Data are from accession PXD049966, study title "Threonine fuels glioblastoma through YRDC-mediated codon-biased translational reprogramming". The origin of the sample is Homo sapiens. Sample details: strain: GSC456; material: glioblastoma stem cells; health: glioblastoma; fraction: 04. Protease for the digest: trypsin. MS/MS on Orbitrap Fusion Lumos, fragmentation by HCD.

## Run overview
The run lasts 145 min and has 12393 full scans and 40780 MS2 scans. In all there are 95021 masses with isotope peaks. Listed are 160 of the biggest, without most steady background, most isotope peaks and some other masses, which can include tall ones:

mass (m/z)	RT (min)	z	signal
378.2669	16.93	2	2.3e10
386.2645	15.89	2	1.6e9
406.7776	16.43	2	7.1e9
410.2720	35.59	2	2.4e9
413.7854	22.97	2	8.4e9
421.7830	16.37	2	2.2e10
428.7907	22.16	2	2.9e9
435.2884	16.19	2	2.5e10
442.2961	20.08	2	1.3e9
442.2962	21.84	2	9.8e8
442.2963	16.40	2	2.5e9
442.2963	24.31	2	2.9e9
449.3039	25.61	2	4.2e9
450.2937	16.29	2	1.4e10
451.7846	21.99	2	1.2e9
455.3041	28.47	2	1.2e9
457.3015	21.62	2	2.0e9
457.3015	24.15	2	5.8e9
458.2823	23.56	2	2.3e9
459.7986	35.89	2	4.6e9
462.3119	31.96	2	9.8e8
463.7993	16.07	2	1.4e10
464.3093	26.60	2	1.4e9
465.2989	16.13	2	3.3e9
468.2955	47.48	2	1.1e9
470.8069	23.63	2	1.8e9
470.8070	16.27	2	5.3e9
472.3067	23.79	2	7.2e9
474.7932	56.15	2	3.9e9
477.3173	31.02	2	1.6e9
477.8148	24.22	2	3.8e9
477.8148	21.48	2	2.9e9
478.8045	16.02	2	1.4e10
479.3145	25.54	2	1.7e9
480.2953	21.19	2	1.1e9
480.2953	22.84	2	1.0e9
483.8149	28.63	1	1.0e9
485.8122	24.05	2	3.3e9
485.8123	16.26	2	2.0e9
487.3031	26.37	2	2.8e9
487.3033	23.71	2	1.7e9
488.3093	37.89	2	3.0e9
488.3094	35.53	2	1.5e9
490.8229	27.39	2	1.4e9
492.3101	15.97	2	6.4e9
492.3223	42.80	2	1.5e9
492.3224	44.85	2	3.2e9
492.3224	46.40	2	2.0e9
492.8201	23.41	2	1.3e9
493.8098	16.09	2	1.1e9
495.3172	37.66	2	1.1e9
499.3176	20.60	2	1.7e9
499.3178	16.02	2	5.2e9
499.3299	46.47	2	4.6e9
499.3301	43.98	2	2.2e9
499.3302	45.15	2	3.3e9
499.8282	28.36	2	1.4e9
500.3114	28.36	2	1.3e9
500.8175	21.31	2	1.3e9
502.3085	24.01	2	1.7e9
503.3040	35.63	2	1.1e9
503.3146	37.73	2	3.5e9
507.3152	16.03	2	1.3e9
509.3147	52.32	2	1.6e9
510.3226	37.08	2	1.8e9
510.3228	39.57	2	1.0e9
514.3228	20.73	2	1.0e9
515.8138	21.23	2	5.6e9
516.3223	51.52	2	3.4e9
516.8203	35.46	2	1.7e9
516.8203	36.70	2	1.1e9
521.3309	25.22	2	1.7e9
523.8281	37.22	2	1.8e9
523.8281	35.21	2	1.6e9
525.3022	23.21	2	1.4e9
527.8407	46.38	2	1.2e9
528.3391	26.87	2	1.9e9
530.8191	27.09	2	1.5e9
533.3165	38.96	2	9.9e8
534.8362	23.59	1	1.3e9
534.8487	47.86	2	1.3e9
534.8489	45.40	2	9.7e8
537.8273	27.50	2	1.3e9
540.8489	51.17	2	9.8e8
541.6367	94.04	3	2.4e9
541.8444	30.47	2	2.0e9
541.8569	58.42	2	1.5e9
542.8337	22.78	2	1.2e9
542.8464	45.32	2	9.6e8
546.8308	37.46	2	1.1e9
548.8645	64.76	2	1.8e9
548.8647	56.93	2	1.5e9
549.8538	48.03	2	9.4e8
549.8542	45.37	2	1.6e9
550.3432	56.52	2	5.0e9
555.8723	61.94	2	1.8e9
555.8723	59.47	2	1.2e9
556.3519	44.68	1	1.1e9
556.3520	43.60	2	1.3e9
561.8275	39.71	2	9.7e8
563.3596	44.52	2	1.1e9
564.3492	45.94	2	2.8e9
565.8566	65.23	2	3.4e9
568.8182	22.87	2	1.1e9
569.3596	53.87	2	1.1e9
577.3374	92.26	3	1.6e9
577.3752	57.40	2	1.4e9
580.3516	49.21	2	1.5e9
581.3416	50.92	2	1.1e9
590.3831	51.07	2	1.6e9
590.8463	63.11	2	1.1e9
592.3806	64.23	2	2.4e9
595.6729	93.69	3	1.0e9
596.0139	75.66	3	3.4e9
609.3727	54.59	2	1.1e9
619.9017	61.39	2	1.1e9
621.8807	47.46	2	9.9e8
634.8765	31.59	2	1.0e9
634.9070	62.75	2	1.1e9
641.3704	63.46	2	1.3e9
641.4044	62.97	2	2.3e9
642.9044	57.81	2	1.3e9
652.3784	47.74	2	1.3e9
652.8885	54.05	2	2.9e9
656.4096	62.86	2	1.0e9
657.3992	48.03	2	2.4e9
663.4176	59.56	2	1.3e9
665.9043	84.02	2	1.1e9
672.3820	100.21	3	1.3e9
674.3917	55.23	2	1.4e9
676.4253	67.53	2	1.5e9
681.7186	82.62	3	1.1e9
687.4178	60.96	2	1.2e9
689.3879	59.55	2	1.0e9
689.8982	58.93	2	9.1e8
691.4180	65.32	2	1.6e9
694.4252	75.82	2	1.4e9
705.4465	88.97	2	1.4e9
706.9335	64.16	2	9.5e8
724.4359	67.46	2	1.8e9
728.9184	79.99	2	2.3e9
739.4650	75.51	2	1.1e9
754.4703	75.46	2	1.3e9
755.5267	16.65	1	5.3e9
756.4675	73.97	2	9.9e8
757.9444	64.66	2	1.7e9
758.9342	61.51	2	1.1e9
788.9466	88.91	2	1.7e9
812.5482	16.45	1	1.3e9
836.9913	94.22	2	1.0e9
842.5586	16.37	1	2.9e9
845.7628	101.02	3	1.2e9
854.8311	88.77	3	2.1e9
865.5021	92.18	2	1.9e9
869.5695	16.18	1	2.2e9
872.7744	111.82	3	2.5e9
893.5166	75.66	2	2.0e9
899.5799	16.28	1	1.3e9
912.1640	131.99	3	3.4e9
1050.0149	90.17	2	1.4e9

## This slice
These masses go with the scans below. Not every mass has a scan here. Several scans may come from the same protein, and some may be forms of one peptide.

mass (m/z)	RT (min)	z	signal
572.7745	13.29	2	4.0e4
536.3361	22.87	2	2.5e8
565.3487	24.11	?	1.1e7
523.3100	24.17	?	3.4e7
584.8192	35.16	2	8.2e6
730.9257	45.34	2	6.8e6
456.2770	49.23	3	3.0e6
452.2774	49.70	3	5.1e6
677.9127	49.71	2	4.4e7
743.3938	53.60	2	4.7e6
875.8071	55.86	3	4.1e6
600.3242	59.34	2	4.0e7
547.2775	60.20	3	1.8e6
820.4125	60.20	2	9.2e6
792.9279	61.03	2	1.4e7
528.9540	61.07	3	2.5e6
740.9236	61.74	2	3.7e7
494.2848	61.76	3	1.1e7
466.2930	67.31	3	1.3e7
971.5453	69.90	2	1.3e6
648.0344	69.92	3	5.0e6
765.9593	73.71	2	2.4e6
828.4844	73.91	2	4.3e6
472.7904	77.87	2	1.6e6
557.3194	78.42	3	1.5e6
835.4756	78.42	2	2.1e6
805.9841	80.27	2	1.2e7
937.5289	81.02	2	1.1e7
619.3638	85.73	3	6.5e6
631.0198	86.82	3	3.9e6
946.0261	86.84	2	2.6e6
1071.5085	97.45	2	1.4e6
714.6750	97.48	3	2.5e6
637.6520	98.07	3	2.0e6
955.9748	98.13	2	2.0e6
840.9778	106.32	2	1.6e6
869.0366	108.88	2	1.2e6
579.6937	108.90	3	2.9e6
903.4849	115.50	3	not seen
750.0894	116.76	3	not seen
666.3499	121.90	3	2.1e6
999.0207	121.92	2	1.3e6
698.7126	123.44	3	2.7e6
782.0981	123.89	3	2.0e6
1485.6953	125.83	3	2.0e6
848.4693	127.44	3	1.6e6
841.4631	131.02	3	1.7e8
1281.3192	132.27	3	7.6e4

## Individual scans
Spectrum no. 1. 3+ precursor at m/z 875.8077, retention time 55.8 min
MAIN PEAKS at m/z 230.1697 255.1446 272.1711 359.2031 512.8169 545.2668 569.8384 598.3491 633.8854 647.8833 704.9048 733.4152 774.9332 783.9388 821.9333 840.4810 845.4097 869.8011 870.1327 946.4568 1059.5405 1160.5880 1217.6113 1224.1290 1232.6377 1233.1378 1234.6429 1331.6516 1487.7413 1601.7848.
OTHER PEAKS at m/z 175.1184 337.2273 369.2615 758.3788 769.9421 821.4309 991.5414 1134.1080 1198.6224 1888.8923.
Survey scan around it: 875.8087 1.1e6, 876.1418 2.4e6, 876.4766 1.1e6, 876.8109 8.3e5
ID: (tmtpro)-K(tmtpro)GTENGVNGTLTSNVADSPR
Reliability: very strong, 99%
Source protein: Translocating chain-associated membrane protein 1 (TRAM1, Q15629)
Peak labels: 175.1184 y1; 255.1446 y2-NH3; 272.1711 y2; 359.2031 y3; 369.2615 b1^2+; 512.8169 b4^2+; 545.2668 y5; 569.8384 b5^2+; 598.3491 b6^2+; 647.8833 b7^2+; 704.9048 b8^2+; 733.4152 b9^2+; 758.3788 y7; 774.9332 b10-H2O^2+; 783.9388 b10^2+; 840.4810 b11^2+; 845.4097 y8; 869.8011 prec-H2O^3+; 870.1327 prec-NH3^3+; 946.4568 y9; 991.5414 b14^2+; 1059.5405 y10; 1134.1080 b17^2+; 1160.5880 y11; 1217.6113 y12; 1331.6516 y13; 1487.7413 y15; 1601.7848 y16; 1888.8923 y19

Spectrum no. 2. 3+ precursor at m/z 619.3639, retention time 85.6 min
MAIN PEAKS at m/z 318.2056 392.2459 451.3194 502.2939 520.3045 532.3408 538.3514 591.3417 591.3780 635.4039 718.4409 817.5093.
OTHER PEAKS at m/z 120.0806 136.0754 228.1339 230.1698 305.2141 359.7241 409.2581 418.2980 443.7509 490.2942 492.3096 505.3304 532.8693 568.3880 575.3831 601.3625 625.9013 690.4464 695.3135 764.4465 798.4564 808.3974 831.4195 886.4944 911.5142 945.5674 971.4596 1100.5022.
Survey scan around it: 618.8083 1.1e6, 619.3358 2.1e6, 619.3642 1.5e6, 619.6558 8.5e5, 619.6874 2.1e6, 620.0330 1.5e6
ID: (tmtpro)-TVNVVQFEPSK(tmtpro)
Reliability: very strong, 99%
Source protein: Glycine--tRNA ligase (GARS1, P41250)
Peak labels: 120.0806 imm F; 228.1339 int(VQ); 305.2141 cleaved tag; 318.2056 y3^2+; 451.3194 y1; 505.3304 b2; 538.3514 y2; 591.3780 a3; 601.3625 b3-H2O; 635.4039 y3; 690.4464 a4; 718.4409 b4; 764.4465 y4; 817.5093 b5; 911.5142 y5; 945.5674 b6

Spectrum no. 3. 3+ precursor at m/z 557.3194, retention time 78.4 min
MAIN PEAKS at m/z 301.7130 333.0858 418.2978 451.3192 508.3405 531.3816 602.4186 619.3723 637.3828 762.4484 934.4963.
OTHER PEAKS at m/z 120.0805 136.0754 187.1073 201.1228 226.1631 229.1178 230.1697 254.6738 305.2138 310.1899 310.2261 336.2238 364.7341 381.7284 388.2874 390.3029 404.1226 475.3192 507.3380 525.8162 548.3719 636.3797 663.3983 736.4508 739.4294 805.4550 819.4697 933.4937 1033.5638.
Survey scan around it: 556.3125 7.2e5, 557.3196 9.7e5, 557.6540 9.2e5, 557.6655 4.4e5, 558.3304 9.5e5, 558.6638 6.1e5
ID: (tmtpro)-LLAC(cam)GDVEGK(tmtpro)
Reliability: very strong, 99%
Source protein: CWF19-like protein 1 (CWF19L1, Q69YN2)
Peak labels: 201.1228 int(VE-CO); 226.1631 y1^2+; 229.1178 int(VE); 254.6738 y2^2+; 305.2138 cleaved tag; 310.1899 y3-H2O^2+; 333.0858 int(C(cam)GD); 390.3029 a1; 404.1226 int(AC(cam)GD); 418.2978 b1; 451.3192 y1; 508.3405 y2; 531.3816 b2; 602.4186 b3; 619.3723 y3-H2O; 637.3828 y3; 736.4508 y4; 762.4484 b4; 819.4697 b5; 934.4963 b6; 1033.5638 b7

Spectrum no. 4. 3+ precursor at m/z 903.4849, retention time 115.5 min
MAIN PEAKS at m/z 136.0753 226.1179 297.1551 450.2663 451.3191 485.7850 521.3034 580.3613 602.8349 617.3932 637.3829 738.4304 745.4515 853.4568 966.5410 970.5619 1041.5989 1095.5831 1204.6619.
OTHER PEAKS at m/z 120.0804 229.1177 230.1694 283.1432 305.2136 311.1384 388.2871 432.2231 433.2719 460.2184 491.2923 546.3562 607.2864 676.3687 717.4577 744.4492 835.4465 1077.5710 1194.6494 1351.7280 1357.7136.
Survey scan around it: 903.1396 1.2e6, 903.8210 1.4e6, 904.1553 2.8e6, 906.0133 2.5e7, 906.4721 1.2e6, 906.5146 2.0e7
ID: (tmtpro)-QIAQPGAAYFYVELDTGEK(tmtpro)
Reliability: very strong, 99%
Source protein: CWF19-like protein 1 (CWF19L1, Q69YN2)
Peak labels: 120.0804 imm F; 136.0753 imm Y; 226.1179 int(QP); 229.1177 int(VE); 283.1432 int(YF-CO); 297.1551 int(AQP); 305.2136 cleaved tag; 311.1384 int(YF); 433.2719 b1; 451.3191 y1; 460.2184 int(PGAAY); 546.3562 b2; 580.3613 y2; 607.2864 int(PGAAYF); 617.3932 b3; 637.3829 y3; 717.4577 a4; 738.4304 y4; 745.4515 b4; 835.4465 y5-H2O; 853.4568 y5; 966.5410 y6; 970.5619 b7; 1041.5989 b8; 1077.5710 y7-H2O; 1095.5831 y7; 1194.6494 y8; 1204.6619 b9; 1351.7280 b10; 1357.7136 y9

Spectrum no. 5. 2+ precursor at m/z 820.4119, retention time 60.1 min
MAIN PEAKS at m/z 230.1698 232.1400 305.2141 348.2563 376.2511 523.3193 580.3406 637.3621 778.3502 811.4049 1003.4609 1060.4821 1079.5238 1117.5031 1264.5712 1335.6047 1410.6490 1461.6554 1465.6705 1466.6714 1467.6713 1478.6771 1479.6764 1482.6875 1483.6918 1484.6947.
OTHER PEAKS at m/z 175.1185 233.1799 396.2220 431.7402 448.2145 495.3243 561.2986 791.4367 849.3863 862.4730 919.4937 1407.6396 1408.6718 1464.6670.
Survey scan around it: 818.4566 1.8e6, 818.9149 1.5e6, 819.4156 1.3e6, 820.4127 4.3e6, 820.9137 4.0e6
ID: (tmtpro)-AFGGPGAGC(cam)ISEGR
Reliability: very strong, 99%
Source protein: Fructosamine-3-kinase (FN3K, Q9H479)
Peak labels: 175.1185 y1; 232.1400 y2; 305.2141 cleaved tag; 348.2563 a1; 376.2511 b1; 448.2145 y4; 495.3243 a2; 523.3193 b2; 561.2986 y5; 580.3406 b3; 637.3621 b4; 778.3502 y7; 791.4367 b6; 811.4049 prec-H2O^2+; 849.3863 y8; 862.4730 b7; 919.4937 b8; 1003.4609 y10; 1060.4821 y11; 1079.5238 b9; 1117.5031 y12; 1264.5712 y13; 1408.6718 b12

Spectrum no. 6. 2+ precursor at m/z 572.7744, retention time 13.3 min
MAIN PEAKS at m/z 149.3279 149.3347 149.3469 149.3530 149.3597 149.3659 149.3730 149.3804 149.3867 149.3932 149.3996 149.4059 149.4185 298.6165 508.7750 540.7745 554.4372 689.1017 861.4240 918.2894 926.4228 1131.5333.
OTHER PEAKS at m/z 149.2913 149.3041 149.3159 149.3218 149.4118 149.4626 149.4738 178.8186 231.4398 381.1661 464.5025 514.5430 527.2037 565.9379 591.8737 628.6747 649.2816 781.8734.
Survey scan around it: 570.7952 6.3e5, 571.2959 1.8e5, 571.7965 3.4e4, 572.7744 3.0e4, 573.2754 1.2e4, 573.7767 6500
ID: unidentified

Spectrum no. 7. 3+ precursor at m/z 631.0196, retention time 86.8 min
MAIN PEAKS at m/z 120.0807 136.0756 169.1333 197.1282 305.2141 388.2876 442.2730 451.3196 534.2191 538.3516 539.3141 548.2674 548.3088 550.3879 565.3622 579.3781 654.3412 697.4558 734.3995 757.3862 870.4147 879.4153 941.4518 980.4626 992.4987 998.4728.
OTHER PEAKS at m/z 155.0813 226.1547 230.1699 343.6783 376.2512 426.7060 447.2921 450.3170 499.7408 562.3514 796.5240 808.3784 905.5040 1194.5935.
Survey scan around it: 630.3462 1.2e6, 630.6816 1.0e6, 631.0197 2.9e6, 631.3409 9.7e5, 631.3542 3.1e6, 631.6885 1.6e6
ID: (tmtpro)-AYDTDAGPVFVK(tmtpro)
Reliability: very strong, 99%
Source protein: Fructosamine-3-kinase (FN3K, Q9H479)
Peak labels: 120.0807 imm F; 136.0756 imm Y; 155.0813 int(GP); 169.1333 int(PV-CO); 197.1282 int(PV); 305.2141 cleaved tag; 376.2512 b1; 447.2921 y5^2+; 451.3196 y1; 539.3141 b2; 550.3879 y2; 654.3412 b3; 697.4558 y3; 796.5240 y4; 870.4147 b5; 941.4518 b6; 980.4626 b7-H2O; 998.4728 b7; 1194.5935 b9

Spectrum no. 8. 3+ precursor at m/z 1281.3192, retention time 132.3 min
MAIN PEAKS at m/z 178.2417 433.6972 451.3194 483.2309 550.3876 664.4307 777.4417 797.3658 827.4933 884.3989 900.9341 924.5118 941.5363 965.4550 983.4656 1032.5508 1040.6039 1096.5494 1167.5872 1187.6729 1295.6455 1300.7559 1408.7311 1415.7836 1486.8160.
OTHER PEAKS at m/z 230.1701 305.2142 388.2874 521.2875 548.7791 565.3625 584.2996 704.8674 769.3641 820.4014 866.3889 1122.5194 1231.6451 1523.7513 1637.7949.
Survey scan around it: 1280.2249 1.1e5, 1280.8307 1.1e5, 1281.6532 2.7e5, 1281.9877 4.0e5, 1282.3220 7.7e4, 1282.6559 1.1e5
ID: (tmtpro)-SEM(ox)ESVLAQLDNYGQQELADLFVNYNVK(tmtpro)
Reliability: very strong, 99%
Source protein: Glycine--tRNA ligase (GARS1, P41250)
Peak labels: 305.2142 cleaved tag; 451.3194 y1; 521.2875 b2; 550.3876 y2; 664.4307 y3; 797.3658 b4; 820.4014 b5-CH4SO; 827.4933 y4; 866.3889 b5-H2O; 884.3989 b5; 924.5118 y5-NH3; 941.5363 y5; 965.4550 b6-H2O; 983.4656 b6; 1032.5508 b7-CH4SO; 1040.6039 y6; 1096.5494 b7; 1167.5872 b8; 1187.6729 y7; 1231.6451 b9-CH4SO; 1295.6455 b9; 1300.7559 y8; 1408.7311 b10; 1415.7836 y9; 1486.8160 y10; 1523.7513 b11; 1637.7949 b12

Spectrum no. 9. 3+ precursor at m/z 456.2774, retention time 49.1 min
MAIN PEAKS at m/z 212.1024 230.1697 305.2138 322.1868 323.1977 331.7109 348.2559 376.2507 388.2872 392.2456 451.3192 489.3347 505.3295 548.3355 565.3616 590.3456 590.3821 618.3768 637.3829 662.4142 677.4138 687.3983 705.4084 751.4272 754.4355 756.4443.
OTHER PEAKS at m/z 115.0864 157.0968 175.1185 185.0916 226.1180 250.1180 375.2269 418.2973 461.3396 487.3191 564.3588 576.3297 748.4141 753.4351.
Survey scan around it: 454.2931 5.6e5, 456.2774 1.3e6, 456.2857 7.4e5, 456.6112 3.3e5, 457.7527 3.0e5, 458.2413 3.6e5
ID: (tmtpro)-AIESPNK(tmtpro)
Reliability: very strong, 98%
Source protein: Receptor expression-enhancing protein 5 (REEP5, Q00765)
Peak labels: 157.0968 int(SP-CO); 185.0916 int(SP); 212.1024 int(PN); 305.2138 cleaved tag; 323.1977 y3-NH3^2+; 331.7109 y3^2+; 348.2559 a1; 375.2269 y4^2+; 376.2507 b1; 451.3192 y1; 461.3396 a2; 489.3347 b2; 548.3355 y2-NH3; 565.3616 y2; 590.3821 a3; 618.3768 b3; 662.4142 y3; 677.4138 a4; 687.3983 b4-H2O; 705.4084 b4

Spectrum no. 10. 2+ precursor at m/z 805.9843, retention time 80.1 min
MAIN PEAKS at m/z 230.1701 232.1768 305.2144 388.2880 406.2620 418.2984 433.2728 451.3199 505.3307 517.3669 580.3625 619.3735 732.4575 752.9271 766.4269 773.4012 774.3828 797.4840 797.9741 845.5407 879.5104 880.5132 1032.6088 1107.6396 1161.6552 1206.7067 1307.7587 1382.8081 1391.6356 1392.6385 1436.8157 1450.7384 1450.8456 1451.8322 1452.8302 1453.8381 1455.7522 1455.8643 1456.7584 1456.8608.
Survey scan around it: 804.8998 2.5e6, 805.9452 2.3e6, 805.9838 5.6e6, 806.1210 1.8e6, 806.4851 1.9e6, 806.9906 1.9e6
ID: (tmtpro)-TVNLLGEEK(tmtpro)
Reliability: very strong, 99%
Source protein: Receptor expression-enhancing protein 5 (REEP5, Q00765)
Peak labels: 305.2144 cleaved tag; 406.2620 b1; 451.3199 y1; 505.3307 b2; 580.3625 y2; 619.3735 b3; 732.4575 b4; 766.4269 y4; 845.5407 b5; 879.5104 y5

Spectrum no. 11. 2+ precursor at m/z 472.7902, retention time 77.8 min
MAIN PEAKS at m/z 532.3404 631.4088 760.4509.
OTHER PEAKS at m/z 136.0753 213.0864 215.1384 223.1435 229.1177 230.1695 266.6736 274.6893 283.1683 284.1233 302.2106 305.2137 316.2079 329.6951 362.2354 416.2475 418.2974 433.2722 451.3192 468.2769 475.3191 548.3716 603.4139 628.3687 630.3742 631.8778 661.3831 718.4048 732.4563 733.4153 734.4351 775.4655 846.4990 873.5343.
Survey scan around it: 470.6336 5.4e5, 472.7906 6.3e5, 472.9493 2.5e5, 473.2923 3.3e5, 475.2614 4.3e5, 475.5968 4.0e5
ID: unknown

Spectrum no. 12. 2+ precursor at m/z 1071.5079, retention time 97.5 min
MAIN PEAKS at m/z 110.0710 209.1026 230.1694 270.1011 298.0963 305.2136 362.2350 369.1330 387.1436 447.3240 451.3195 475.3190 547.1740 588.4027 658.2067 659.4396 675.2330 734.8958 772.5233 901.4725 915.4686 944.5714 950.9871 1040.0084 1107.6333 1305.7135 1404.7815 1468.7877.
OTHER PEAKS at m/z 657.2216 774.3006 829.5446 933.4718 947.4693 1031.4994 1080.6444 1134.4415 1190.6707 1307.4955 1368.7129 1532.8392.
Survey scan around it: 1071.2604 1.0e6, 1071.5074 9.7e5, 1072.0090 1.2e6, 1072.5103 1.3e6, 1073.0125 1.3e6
ID: (tmtpro)-GLLALGDYM(ox)NVQC(cam)HAC(cam)
Reliability: very strong, 99%
Source protein: Eukaryotic initiation factor 4A-III (EIF4A3, P38919)
Peak labels: 110.0710 imm H; 209.1026 int(HA); 270.1011 int(C(cam)H-CO); 298.0963 int(C(cam)H); 305.2136 cleaved tag; 362.2350 b1; 369.1330 y3-H2O; 387.1436 y3; 447.3240 a2; 475.3190 b2; 547.1740 y4; 588.4027 b3; 658.2067 y5-NH3; 659.4396 b4; 675.2330 y5; 772.5233 b5; 774.3006 y6; 829.5446 b6; 944.5714 b7; 1107.6333 b8; 1134.4415 y9-CH4SO; 1190.6707 b9-CH4SO; 1368.7129 b10

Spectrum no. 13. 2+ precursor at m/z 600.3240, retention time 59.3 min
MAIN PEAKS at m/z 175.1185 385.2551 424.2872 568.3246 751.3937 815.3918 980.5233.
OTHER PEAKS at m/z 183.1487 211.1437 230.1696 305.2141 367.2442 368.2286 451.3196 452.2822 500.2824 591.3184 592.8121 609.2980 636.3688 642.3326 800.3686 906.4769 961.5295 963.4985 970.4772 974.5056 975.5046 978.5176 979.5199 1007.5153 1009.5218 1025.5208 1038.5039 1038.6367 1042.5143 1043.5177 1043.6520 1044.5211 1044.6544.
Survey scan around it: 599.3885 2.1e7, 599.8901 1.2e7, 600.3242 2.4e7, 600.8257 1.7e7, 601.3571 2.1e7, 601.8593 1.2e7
ID: (tmtpro)-FM(ox)TDPIR
Reliability: strong, 95%
Source protein: Eukaryotic initiation factor 4A-III (EIF4A3, P38919)
Peak labels: 175.1185 y1; 305.2141 cleaved tag; 367.2442 y3-H2O; 368.2286 y3-NH3; 385.2551 y3; 424.2872 a1; 452.2822 b1; 500.2824 y4; 568.3246 prec-CH4SO^2+; 591.3184 prec-H2O^2+; 636.3688 b3-CH4SO; 751.3937 b4-CH4SO; 815.3918 b4; 961.5295 b6-CH4SO; 1007.5153 b6-H2O; 1025.5208 b6

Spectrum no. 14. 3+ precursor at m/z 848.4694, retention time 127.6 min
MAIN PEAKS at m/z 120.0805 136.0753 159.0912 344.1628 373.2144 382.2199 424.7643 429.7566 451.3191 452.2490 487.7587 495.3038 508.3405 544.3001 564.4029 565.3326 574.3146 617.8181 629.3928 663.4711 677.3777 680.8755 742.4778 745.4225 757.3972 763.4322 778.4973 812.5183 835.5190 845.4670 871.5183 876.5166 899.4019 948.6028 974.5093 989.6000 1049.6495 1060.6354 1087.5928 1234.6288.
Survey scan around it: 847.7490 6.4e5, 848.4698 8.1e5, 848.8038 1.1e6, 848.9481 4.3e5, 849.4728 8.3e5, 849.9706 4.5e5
ID: (tmtpro)-GDLSPAELM(ox)M(ox)LTIGDVIK(tmtpro)
Reliability: very strong, 99%
Source protein: Elongator complex protein 3 (ELP3, Q9H9T3)
Peak labels: 451.3191 y1; 564.4029 y2; 663.4711 y3; 677.3777 b4; 778.4973 y4; 835.5190 y5; 845.4670 b6; 948.6028 y6; 974.5093 b7; 1049.6495 y7; 1087.5928 b8; 1234.6288 b9

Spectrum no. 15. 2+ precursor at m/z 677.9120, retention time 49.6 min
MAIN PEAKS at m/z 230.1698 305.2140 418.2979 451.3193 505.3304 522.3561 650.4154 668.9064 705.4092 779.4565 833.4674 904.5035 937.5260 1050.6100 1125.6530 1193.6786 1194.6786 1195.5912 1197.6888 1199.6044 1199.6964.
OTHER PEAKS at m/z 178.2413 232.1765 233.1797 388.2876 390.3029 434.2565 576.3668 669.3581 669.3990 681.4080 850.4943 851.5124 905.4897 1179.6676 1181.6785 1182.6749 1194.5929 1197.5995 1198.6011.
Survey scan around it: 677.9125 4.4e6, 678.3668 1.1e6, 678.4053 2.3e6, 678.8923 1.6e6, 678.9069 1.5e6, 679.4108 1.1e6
ID: (tmtpro)-LSAEQAK(tmtpro)
Reliability: very strong, 99%
Source protein: Cell cycle and apoptosis regulator protein 2 (CCAR2, Q8N163) (or a close relative)
Peak labels: 305.2140 cleaved tag; 390.3029 a1; 418.2979 b1; 451.3193 y1; 505.3304 b2; 522.3561 y2; 576.3668 b3; 650.4154 y3; 668.9064 prec-H2O^2+; 669.3990 prec-NH3^2+; 705.4092 b4; 779.4565 y4; 833.4674 b5; 850.4943 y5; 904.5035 b6; 937.5260 y6

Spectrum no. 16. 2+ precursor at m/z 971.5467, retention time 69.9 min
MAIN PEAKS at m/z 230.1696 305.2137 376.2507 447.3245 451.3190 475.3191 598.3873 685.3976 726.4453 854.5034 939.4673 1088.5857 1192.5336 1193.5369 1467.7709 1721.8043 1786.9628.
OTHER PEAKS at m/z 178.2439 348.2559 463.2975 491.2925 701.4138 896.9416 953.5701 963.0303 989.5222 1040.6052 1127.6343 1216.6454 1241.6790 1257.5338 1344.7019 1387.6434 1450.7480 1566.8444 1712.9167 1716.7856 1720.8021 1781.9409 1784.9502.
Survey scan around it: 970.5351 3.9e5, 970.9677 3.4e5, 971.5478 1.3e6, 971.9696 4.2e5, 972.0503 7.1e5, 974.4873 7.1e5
ID: (tmtpro)-AVPENSSVQQFK(tmtpro)
Reliability: very strong, 99%
Source protein: Ubiquilin-1 (UBQLN1, Q9UMX0) (or a close relative)
Peak labels: 305.2137 cleaved tag; 348.2559 a1; 376.2507 b1; 447.3245 a2; 451.3190 y1; 475.3191 b2; 598.3873 y2; 701.4138 b4; 726.4453 y3; 854.5034 y4; 953.5701 y5; 963.0303 prec-NH3^2+; 989.5222 b7; 1040.6052 y6; 1088.5857 b8; 1127.6343 y7; 1216.6454 b9; 1241.6790 y8; 1344.7019 b10; 1450.7480 y10-NH3; 1467.7709 y10; 1566.8444 y11

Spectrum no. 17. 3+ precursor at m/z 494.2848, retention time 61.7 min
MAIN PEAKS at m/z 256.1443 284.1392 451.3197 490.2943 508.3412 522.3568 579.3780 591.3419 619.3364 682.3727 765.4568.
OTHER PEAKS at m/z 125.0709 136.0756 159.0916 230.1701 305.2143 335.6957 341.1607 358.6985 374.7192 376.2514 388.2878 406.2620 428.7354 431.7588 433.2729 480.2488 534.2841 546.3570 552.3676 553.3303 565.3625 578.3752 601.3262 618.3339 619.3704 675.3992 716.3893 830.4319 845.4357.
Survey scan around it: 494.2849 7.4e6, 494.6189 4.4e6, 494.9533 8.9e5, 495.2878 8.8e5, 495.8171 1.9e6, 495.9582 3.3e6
ID: (tmtpro)-AGGEPWGAK(tmtpro)
Reliability: very strong, 99%
Source protein: Cell cycle and apoptosis regulator protein 2 (CCAR2, Q8N163)
Peak labels: 159.0916 imm W; 256.1443 int(PW-CO); 284.1392 int(PW); 305.2143 cleaved tag; 341.1607 int(PWG); 374.7192 y4-NH3^2+; 376.2514 b1; 431.7588 y5^2+; 433.2729 b2; 451.3197 y1; 490.2943 b3; 522.3568 y2; 579.3780 y3; 591.3419 a4; 601.3262 b4-H2O; 619.3364 b4; 716.3893 b5; 765.4568 y4

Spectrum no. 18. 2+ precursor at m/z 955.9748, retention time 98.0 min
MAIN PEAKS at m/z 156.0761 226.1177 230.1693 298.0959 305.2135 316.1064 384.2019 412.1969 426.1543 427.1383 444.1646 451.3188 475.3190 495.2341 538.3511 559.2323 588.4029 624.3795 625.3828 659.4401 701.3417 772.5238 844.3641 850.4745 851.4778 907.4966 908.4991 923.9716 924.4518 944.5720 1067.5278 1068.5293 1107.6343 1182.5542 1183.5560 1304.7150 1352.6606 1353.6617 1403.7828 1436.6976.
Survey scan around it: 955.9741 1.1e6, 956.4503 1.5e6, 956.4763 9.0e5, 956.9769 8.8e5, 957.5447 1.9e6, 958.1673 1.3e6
Relative to scan 12, the neutral mass is about 231.07 Da lighter. Recurring here: scan 12's b2, b3, b4, b5, b7 and b8. Shifted by that mass: that scan's y3 to 156.0761 (y1 here), y4 to 316.1064 (y2 here), y5 to 444.1646 (y3 here).
ID: (tmtpro)-GLLALGDYM(ox)NVQC(cam)H
Reliability: very strong, 99%
Source protein: Eukaryotic initiation factor 4A-III (EIF4A3, P38919)
Peak labels: 156.0761 y1; 298.0959 y2-H2O; 305.2135 cleaved tag; 316.1064 y2; 426.1543 y3-H2O; 427.1383 y3-NH3; 444.1646 y3; 475.3190 b2; 588.4029 b3; 659.4401 b4; 772.5238 b5; 923.9716 prec-CH4SO^2+; 944.5720 b7; 1107.6343 b8; 1304.7150 b10-CH4SO; 1403.7828 b11-CH4SO

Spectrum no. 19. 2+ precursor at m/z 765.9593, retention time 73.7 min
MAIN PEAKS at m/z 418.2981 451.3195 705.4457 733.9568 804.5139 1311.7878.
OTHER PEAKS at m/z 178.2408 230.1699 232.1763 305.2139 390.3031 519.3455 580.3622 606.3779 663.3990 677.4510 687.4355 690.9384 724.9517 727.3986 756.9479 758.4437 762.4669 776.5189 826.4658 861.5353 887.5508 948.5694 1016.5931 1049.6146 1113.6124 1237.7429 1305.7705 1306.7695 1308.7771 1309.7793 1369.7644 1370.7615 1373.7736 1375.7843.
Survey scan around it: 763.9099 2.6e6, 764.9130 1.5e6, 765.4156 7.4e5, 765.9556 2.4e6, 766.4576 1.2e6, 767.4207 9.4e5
ID: (tmtpro)-LTSVVM(ox)EK(tmtpro)
Reliability: very strong, 99%
Source protein: Cell division cycle protein 16 homolog (CDC16, Q13042)
Peak labels: 305.2139 cleaved tag; 390.3031 a1; 418.2981 b1; 451.3195 y1; 519.3455 b2; 580.3622 y2; 606.3779 b3; 663.3990 y3-CH4SO; 677.4510 a4; 687.4355 b4-H2O; 705.4457 b4; 727.3986 y3; 733.9568 prec-CH4SO^2+; 756.9479 prec-H2O^2+; 762.4669 y4-CH4SO; 776.5189 a5; 804.5139 b5; 826.4658 y4; 861.5353 y5-CH4SO; 887.5508 b6-CH4SO; 948.5694 y6-CH4SO; 1016.5931 b7-CH4SO; 1049.6146 y7-CH4SO; 1113.6124 y7

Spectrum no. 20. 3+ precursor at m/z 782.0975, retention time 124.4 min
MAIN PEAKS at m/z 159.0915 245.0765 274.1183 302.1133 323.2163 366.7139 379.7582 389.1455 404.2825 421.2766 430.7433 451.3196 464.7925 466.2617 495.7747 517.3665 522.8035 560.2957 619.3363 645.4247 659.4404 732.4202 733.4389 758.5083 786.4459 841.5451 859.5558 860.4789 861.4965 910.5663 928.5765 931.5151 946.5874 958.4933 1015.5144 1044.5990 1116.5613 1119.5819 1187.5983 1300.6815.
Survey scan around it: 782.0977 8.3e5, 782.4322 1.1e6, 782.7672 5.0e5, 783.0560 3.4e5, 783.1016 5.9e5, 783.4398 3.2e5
ID: (tmtpro)-EANLQALIATGGDINAAIER
Reliability: very strong, 99%
Source protein: Ubiquilin-1 (UBQLN1, Q9UMX0) (or a close relative)
Peak labels: 619.3363 b3; 732.4202 b4; 786.4459 y7; 860.4789 b5; 931.5151 b6; 958.4933 y9; 1015.5144 y10; 1044.5990 b7; 1116.5613 y11; 1187.5983 y12; 1300.6815 y13

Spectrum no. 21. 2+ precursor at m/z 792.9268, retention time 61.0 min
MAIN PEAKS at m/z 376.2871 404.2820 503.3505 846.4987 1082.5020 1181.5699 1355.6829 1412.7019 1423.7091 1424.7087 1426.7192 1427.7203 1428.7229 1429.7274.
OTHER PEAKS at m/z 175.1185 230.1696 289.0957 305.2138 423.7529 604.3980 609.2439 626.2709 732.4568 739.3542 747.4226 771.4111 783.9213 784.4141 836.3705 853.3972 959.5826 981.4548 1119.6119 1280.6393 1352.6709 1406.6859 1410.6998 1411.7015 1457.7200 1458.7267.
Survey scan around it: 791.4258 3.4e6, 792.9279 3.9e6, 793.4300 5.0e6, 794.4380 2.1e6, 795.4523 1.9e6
ID: (tmtpro)-VVTQNIC(cam)QYR
Reliability: very strong, 99%
Source protein: Cell cycle and apoptosis regulator protein 2 (CCAR2, Q8N163)
Peak labels: 175.1185 y1; 305.2138 cleaved tag; 376.2871 a1; 404.2820 b1; 503.3505 b2; 604.3980 b3; 609.2439 y4-NH3; 626.2709 y4; 732.4568 b4; 739.3542 y5; 783.9213 prec-H2O^2+; 784.4141 prec-NH3^2+; 836.3705 y6-NH3; 846.4987 b5; 853.3972 y6; 959.5826 b6; 981.4548 y7; 1082.5020 y8; 1119.6119 b7; 1181.5699 y9

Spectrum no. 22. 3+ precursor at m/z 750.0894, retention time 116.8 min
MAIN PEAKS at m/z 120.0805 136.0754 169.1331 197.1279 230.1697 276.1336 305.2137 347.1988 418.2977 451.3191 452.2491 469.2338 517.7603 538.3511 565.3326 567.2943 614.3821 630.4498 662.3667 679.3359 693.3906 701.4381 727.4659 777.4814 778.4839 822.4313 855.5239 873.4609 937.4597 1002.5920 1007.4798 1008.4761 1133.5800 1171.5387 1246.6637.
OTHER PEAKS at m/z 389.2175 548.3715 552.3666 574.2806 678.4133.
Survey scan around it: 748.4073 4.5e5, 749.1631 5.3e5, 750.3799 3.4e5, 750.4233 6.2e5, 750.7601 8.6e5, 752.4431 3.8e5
ID: (tmtpro)-M(ox)LQEDPVLFQLYK(tmtpro)
Reliability: very strong, 99%
Source protein: General transcription factor IIH subunit 1 (GTF2H1, P32780)
Peak labels: 120.0805 imm F; 136.0754 imm Y; 169.1331 int(PV-CO); 197.1279 int(PV); 276.1336 int(FQ); 305.2137 cleaved tag; 389.2175 int(LFQ); 451.3191 y1; 452.2491 b1; 565.3326 b2; 614.3821 y2; 693.3906 b3; 727.4659 y3; 822.4313 b4; 855.5239 y4; 873.4609 b5-CH4SO; 937.4597 b5; 1002.5920 y5; 1133.5800 b7; 1246.6637 b8

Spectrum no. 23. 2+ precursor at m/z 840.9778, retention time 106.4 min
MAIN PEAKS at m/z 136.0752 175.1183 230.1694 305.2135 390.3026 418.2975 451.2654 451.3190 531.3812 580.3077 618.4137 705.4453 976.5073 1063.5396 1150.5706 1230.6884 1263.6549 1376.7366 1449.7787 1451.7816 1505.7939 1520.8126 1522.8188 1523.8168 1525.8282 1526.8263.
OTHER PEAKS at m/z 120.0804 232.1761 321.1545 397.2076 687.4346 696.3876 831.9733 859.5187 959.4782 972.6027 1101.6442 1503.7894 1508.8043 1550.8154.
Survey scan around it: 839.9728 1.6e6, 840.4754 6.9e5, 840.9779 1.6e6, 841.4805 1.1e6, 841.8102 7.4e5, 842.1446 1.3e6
ID: (tmtpro)-LLSSPGLEELYR
Reliability: very strong, 99%
Source protein: Cell cycle and apoptosis regulator protein 2 (CCAR2, Q8N163)
Peak labels: 136.0752 imm Y; 175.1183 y1; 305.2135 cleaved tag; 321.1545 y2-NH3; 390.3026 a1; 397.2076 int(PGLE); 418.2975 b1; 451.2654 y3; 531.3812 b2; 580.3077 y4; 618.4137 b3; 687.4346 b4-H2O; 705.4453 b4; 831.9733 prec-H2O^2+; 859.5187 b6; 959.4782 y8-NH3; 972.6027 b7; 976.5073 y8; 1063.5396 y9; 1101.6442 b8; 1150.5706 y10; 1230.6884 b9; 1263.6549 y11

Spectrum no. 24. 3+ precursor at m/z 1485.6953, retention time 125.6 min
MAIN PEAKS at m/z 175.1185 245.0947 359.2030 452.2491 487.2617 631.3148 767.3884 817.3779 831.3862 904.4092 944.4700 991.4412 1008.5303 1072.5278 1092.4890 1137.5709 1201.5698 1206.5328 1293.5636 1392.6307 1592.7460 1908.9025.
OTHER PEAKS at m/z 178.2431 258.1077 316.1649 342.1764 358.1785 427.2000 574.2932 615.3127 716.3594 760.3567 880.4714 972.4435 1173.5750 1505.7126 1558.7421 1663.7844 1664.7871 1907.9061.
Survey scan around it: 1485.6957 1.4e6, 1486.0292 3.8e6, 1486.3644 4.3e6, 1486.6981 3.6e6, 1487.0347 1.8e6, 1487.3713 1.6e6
ID: (tmtpro)-M(ox)YTDIQEPM(ox)LSAAQEQFGGNPFASLVSNTSSGEGSQPSR
Reliability: very strong, 99%
Source protein: Ubiquilin-1 (UBQLN1, Q9UMX0)
Peak labels: 175.1185 y1; 245.0947 int(PM(ox)); 258.1077 int(QE); 316.1649 int(PFA); 342.1764 y3-NH3; 358.1785 int(PM(ox)L); 359.2030 y3; 452.2491 b1; 487.2617 y4; 574.2932 y5; 615.3127 b2; 631.3148 y6; 716.3594 b3; 760.3567 y7; 767.3884 b4-CH4SO; 817.3779 y8; 831.3862 b4; 880.4714 b5-CH4SO; 904.4092 y9; 944.4700 b5; 991.4412 y10; 1008.5303 b6-CH4SO; 1072.5278 b6; 1092.4890 y11; 1137.5709 b7-CH4SO; 1173.5750 a7; 1201.5698 b7; 1206.5328 y12; 1293.5636 y13; 1392.6307 y14; 1505.7126 y15; 1558.7421 b10; 1592.7460 y16; 1663.7844 y17; 1664.7871 y17 isotope; 1907.9061 y19; 1908.9025 y19 isotope

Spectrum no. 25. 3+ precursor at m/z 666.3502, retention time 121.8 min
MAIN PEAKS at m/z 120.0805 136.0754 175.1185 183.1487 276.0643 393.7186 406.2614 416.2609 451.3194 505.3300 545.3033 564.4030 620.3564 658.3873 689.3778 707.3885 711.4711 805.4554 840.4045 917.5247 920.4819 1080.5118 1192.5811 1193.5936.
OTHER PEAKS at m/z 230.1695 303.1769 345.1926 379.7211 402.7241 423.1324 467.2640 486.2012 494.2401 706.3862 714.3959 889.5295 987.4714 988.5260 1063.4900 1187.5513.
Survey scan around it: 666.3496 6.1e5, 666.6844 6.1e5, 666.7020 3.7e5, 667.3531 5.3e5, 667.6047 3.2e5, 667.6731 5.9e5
ID: (tmtpro)-TVDSPIC(cam)DFLELQR
Reliability: very strong, 99%
Source protein: Cell cycle and apoptosis regulator protein 2 (CCAR2, Q8N163)
Peak labels: 120.0805 imm F; 175.1185 y1; 276.0643 int(C(cam)D); 303.1769 y2; 406.2614 b1; 416.2609 y3; 423.1324 int(C(cam)DF); 486.2012 int(PIC(cam)D); 505.3300 b2; 545.3033 y4; 620.3564 b3; 658.3873 y5; 689.3778 b4-H2O; 707.3885 b4; 805.4554 y6; 889.5295 a6; 917.5247 b6; 920.4819 y7; 1063.4900 y8-NH3; 1080.5118 y8; 1192.5811 b8; 1193.5936 y9

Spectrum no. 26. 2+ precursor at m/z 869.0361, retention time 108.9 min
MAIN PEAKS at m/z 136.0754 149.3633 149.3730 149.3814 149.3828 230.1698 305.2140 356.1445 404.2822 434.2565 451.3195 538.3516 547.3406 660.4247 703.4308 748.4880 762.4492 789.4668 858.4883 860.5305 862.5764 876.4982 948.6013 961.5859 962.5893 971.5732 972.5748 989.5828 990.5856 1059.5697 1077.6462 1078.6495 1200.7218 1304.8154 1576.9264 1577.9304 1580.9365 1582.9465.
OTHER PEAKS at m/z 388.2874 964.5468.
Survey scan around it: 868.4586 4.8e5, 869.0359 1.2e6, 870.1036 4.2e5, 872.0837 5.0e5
ID: (tmtpro)-ELLESLPLSK(tmtpro)
Reliability: very strong, 99%
Source protein: Cell division cycle protein 16 homolog (CDC16, Q13042)
Peak labels: 305.2140 cleaved tag; 434.2565 b1; 451.3195 y1; 538.3516 y2; 547.3406 b2; 660.4247 b3; 748.4880 y4; 789.4668 b4; 858.4883 b5-H2O; 876.4982 b5; 948.6013 y6; 961.5859 a6; 962.5893 a6 isotope; 971.5732 b6-H2O; 989.5828 b6; 990.5856 b6 isotope; 1077.6462 y7

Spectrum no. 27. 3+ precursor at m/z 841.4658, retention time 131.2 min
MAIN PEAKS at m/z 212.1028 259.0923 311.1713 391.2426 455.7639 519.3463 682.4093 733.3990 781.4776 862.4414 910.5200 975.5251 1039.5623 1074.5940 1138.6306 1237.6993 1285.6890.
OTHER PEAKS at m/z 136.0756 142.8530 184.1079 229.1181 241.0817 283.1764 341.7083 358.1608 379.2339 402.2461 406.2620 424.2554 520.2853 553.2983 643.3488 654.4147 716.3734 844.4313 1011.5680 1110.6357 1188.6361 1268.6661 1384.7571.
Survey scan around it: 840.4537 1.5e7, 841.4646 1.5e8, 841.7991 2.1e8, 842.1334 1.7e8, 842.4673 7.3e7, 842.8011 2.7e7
ID: (tmtpro)-TLYVEEVVPNVIEPSFGLGR
Reliability: very strong, 99%
Source protein: Glycine--tRNA ligase (GARS1, P41250)
Peak labels: 136.0756 imm Y; 184.1079 int(PN-CO); 212.1028 int(PN); 229.1181 int(VE); 241.0817 int(EE-H2O); 259.0923 int(EE); 311.1713 int(VPN); 358.1608 int(VEE); 402.2461 y4; 406.2620 b1; 424.2554 int(PNVI); 519.3463 b2; 553.2983 int(PNVIE); 643.3488 y12^2+; 654.4147 a3; 682.4093 b3; 716.3734 y7-NH3; 733.3990 y7; 781.4776 b4; 844.4313 y8-H2O; 862.4414 y8; 910.5200 b5; 975.5251 y9; 1011.5680 a6; 1039.5623 b6; 1074.5940 y10; 1110.6357 a7; 1138.6306 b7; 1188.6361 y11; 1237.6993 b8; 1268.6661 y12-NH3; 1285.6890 y12; 1384.7571 y13

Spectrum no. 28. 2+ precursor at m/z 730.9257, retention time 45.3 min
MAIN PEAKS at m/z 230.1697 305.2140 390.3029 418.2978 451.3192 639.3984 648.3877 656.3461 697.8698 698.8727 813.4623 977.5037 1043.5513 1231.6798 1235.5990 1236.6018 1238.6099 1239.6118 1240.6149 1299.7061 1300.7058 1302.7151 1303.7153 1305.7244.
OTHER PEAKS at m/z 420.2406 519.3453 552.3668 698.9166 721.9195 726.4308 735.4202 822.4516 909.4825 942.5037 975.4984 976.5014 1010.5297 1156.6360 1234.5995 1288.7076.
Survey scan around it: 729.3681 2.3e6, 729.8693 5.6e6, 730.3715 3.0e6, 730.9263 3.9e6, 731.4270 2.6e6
ID: (tmtpro)-ITESSSTK(tmtpro)
Reliability: very strong, 99%
Source protein: Cohesin subunit SA-2 (STAG2, Q8N3U4)
Peak labels: 305.2140 cleaved tag; 390.3029 a1; 418.2978 b1; 451.3192 y1; 519.3453 b2; 552.3668 y2; 639.3984 y3; 648.3877 b3; 721.9195 prec-H2O^2+; 726.4308 y4; 735.4202 b4; 813.4623 y5; 822.4516 b5; 909.4825 b6; 942.5037 y6; 1010.5297 b7; 1043.5513 y7

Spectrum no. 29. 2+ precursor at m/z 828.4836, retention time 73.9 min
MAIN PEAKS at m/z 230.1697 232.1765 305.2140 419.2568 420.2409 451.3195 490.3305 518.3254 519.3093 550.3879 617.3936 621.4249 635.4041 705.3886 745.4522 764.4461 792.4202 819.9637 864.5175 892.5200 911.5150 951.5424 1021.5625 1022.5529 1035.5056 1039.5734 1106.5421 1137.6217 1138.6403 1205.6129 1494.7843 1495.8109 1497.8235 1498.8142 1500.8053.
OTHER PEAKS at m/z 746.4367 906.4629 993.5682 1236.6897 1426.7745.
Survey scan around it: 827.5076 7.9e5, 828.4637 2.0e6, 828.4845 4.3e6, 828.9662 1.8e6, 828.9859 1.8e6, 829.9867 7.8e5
Relative to scan 2, this peptide measures about 200.12 Da lighter. The peaks in common include scan 2's y1, y3, y4 and y5. Shifted by that mass: that scan's b4 to 518.3254 (b2 here), b5 to 617.3936 (b3 here), b6 to 745.4522 (b4 here).
ID: (tmtpro)-NVVQFEPSK(tmtpro)
Reliability: very strong, 99%
Source protein: Glycine--tRNA ligase (GARS1, P41250)
Peak labels: 305.2140 cleaved tag; 419.2568 b1; 451.3195 y1; 490.3305 a2; 518.3254 b2; 617.3936 b3; 635.4041 y3; 745.4522 b4; 746.4367 y4-H2O; 764.4461 y4; 819.9637 prec-NH3^2+; 892.5200 b5; 911.5150 y5; 993.5682 a6; 1021.5625 b6; 1022.5529 y6-NH3; 1039.5734 y6; 1138.6403 y7

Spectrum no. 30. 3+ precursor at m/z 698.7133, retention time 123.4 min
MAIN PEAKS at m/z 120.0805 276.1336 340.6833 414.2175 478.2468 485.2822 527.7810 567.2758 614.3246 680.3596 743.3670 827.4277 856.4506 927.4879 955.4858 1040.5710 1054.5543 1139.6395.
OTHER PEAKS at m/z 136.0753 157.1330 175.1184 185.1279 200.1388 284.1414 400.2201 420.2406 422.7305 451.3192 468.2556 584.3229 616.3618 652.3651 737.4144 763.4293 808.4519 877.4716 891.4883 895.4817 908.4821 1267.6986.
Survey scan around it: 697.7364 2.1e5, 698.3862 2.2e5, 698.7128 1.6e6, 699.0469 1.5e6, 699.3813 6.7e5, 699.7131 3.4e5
ID: (tmtpro)-DM(ox)LFQVLALEEPNVR
Reliability: very strong, 99%
Source protein: Sepiapterin reductase (SPR, P35270)
Peak labels: 120.0805 imm F; 157.1330 int(LA-CO); 175.1184 y1; 185.1279 int(LA); 276.1336 int(FQ); 420.2406 b1; 468.2556 y4-NH3; 485.2822 y4; 567.2758 b2; 614.3246 y5; 616.3618 b3-CH4SO; 652.3651 a3; 680.3596 b3; 743.3670 y6; 763.4293 b4-CH4SO; 827.4277 b4; 856.4506 y7; 891.4883 b5-CH4SO; 927.4879 y8; 955.4858 b5; 1040.5710 y9; 1054.5543 b6; 1139.6395 y10; 1267.6986 y11

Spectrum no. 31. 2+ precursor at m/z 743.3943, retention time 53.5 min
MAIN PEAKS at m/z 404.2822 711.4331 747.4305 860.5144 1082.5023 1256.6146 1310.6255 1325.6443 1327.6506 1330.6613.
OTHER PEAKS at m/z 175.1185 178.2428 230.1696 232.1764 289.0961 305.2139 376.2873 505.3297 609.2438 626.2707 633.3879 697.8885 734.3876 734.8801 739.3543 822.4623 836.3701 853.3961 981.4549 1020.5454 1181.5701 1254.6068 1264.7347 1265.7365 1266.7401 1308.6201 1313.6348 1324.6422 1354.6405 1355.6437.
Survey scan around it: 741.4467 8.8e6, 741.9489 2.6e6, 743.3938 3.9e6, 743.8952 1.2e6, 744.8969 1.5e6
Compared with scan 21, the neutral mass is about 99.06 Da lighter. Shared peaks include scan 21's b1, y1, y4, y5, y6, y7 and y8. Shifted by that mass: that scan's b3 to 505.3297 (b2 here), b4 to 633.3879 (b3 here), b5 to 747.4305 (b4 here), b6 to 860.5144 (b5 here), b7 to 1020.5454 (b6 here).
ID: (tmtpro)-VTQNIC(cam)QYR
Reliability: very strong, 99%
Source protein: Cell cycle and apoptosis regulator protein 2 (CCAR2, Q8N163)
Peak labels: 175.1185 y1; 305.2139 cleaved tag; 376.2873 a1; 404.2822 b1; 505.3297 b2; 609.2438 y4-NH3; 626.2707 y4; 633.3879 b3; 734.3876 prec-H2O^2+; 734.8801 prec-NH3^2+; 739.3543 y5; 747.4305 b4; 836.3701 y6-NH3; 853.3961 y6; 860.5144 b5; 981.4549 y7; 1020.5454 b6; 1082.5023 y8

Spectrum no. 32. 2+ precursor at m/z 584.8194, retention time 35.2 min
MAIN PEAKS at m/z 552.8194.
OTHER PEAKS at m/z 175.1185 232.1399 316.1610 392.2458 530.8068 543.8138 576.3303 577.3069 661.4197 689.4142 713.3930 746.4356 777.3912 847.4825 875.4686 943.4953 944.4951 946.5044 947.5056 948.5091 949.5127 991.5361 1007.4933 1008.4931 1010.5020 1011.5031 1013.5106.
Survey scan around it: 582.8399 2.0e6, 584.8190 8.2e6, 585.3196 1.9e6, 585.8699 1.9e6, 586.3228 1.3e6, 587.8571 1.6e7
ID: (tmtpro)-SPSLGTM(ox)R
Reliability: strong, 90%
Source protein: Fructosamine-3-kinase (FN3K, Q9H479)
Peak labels: 175.1185 y1; 392.2458 b1; 552.8194 prec-CH4SO^2+; 576.3303 b3; 661.4197 a4; 689.4142 b4; 713.3930 y7-CH4SO; 746.4356 b5; 777.3912 y7; 847.4825 b6

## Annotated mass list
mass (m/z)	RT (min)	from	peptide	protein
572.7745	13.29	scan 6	not assigned	-
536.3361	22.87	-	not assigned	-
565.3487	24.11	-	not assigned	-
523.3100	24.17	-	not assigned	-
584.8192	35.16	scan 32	(tmtpro)-SPSLGTM(ox)R	FN3K
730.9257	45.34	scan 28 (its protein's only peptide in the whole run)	(tmtpro)-ITESSSTK(tmtpro)	STAG2 (rests on one peptide)
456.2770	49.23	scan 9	(tmtpro)-AIESPNK(tmtpro)	REEP5
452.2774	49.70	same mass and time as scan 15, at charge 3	(tmtpro)-LSAEQAK(tmtpro)	CCAR2 (or a close relative)
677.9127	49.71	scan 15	(tmtpro)-LSAEQAK(tmtpro)	CCAR2 (or a close relative)
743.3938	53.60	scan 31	(tmtpro)-VTQNIC(cam)QYR	CCAR2
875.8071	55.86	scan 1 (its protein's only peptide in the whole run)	(tmtpro)-K(tmtpro)GTENGVNGTLTSNVADSPR	TRAM1 (rests on one peptide)
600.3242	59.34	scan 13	(tmtpro)-FM(ox)TDPIR	EIF4A3
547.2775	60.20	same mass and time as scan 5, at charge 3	(tmtpro)-AFGGPGAGC(cam)ISEGR	FN3K
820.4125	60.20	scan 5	(tmtpro)-AFGGPGAGC(cam)ISEGR	FN3K
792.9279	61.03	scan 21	(tmtpro)-VVTQNIC(cam)QYR	CCAR2
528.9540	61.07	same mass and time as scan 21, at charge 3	(tmtpro)-VVTQNIC(cam)QYR	CCAR2
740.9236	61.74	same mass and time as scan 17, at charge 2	(tmtpro)-AGGEPWGAK(tmtpro)	CCAR2
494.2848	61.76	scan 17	(tmtpro)-AGGEPWGAK(tmtpro)	CCAR2
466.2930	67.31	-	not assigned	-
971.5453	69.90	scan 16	(tmtpro)-AVPENSSVQQFK(tmtpro)	UBQLN1 (or a close relative)
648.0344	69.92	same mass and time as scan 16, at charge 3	(tmtpro)-AVPENSSVQQFK(tmtpro)	UBQLN1 (or a close relative)
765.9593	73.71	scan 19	(tmtpro)-LTSVVM(ox)EK(tmtpro)	CDC16
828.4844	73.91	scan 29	(tmtpro)-NVVQFEPSK(tmtpro)	GARS1
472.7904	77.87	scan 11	not assigned	-
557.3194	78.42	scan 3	(tmtpro)-LLAC(cam)GDVEGK(tmtpro)	CWF19L1
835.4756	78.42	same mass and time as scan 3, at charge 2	(tmtpro)-LLAC(cam)GDVEGK(tmtpro)	CWF19L1
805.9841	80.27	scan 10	(tmtpro)-TVNLLGEEK(tmtpro)	REEP5
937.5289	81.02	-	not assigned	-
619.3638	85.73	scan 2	(tmtpro)-TVNVVQFEPSK(tmtpro)	GARS1
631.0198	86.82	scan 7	(tmtpro)-AYDTDAGPVFVK(tmtpro)	FN3K
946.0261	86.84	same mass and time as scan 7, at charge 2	(tmtpro)-AYDTDAGPVFVK(tmtpro)	FN3K
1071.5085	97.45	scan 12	(tmtpro)-GLLALGDYM(ox)NVQC(cam)HAC(cam)	EIF4A3
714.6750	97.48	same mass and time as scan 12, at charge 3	(tmtpro)-GLLALGDYM(ox)NVQC(cam)HAC(cam)	EIF4A3
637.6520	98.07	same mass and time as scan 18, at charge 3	(tmtpro)-GLLALGDYM(ox)NVQC(cam)H	EIF4A3
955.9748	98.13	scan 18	(tmtpro)-GLLALGDYM(ox)NVQC(cam)H	EIF4A3
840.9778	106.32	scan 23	(tmtpro)-LLSSPGLEELYR	CCAR2
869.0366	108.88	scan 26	(tmtpro)-ELLESLPLSK(tmtpro)	CDC16
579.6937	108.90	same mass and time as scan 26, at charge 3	(tmtpro)-ELLESLPLSK(tmtpro)	CDC16
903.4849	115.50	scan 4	(tmtpro)-QIAQPGAAYFYVELDTGEK(tmtpro)	CWF19L1
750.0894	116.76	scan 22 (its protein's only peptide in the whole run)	(tmtpro)-M(ox)LQEDPVLFQLYK(tmtpro)	GTF2H1 (rests on one peptide)
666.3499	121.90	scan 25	(tmtpro)-TVDSPIC(cam)DFLELQR	CCAR2
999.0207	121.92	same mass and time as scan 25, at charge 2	(tmtpro)-TVDSPIC(cam)DFLELQR	CCAR2
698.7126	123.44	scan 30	(tmtpro)-DM(ox)LFQVLALEEPNVR	SPR
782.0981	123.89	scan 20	(tmtpro)-EANLQALIATGGDINAAIER	UBQLN1 (or a close relative)
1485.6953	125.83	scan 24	(tmtpro)-M(ox)YTDIQEPM(ox)LSAAQEQFGGNPFASLVSNTSSGEGSQPSR	UBQLN1
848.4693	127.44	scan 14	(tmtpro)-GDLSPAELM(ox)M(ox)LTIGDVIK(tmtpro)	ELP3
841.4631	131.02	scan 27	(tmtpro)-TLYVEEVVPNVIEPSFGLGR	GARS1
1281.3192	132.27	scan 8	(tmtpro)-SEM(ox)ESVLAQLDNYGQQELADLFVNYNVK(tmtpro)	GARS1

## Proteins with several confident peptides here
- Scans 2, 8, 27 and 29: 4 peptides of Glycine--tRNA ligase (GARS1, P41250). These scans cover residues 237-264, 491-501 and 564-583 of its 739 residues.
- Scans 3 and 4: 2 peptides of CWF19-like protein 1 (CWF19L1, Q69YN2). These scans cover residues 8-17 and 458-476 of its 538 residues.
- Scans 5, 7 and 32: 3 peptides of Fructosamine-3-kinase (FN3K, Q9H479). These scans cover residues 16-41 and 298-305 of its 309 residues.
- Scans 9 and 10: 2 peptides of Receptor expression-enhancing protein 5 (REEP5, Q00765). These scans cover residues 74-80 and 178-186 of its 189 residues.
- Scans 12, 13 and 18: 3 peptides of Eukaryotic initiation factor 4A-III (EIF4A3, P38919). These scans cover residues 125-140 and 232-238 of its 411 residues.
- Scans 15, 17, 21, 23, 25 and 31: 6 peptides of Cell cycle and apoptosis regulator protein 2 (CCAR2, Q8N163). These scans cover residues 207-215, 232-245, 312-323, 736-742 and 748-757 of its 923 residues. 1 of the peptides could also come from a close relative.
- Scans 16, 20 and 24: 3 peptides of Ubiquilin-1 (UBQLN1, Q9UMX0). These scans cover residues 51-62, 275-313 and 563-582 of its 589 residues. 2 of the peptides could also come from a close relative.
- Scans 19 and 26: 2 peptides of Cell division cycle protein 16 homolog (CDC16, Q13042). These scans cover residues 183-192 and 253-260 of its 620 residues.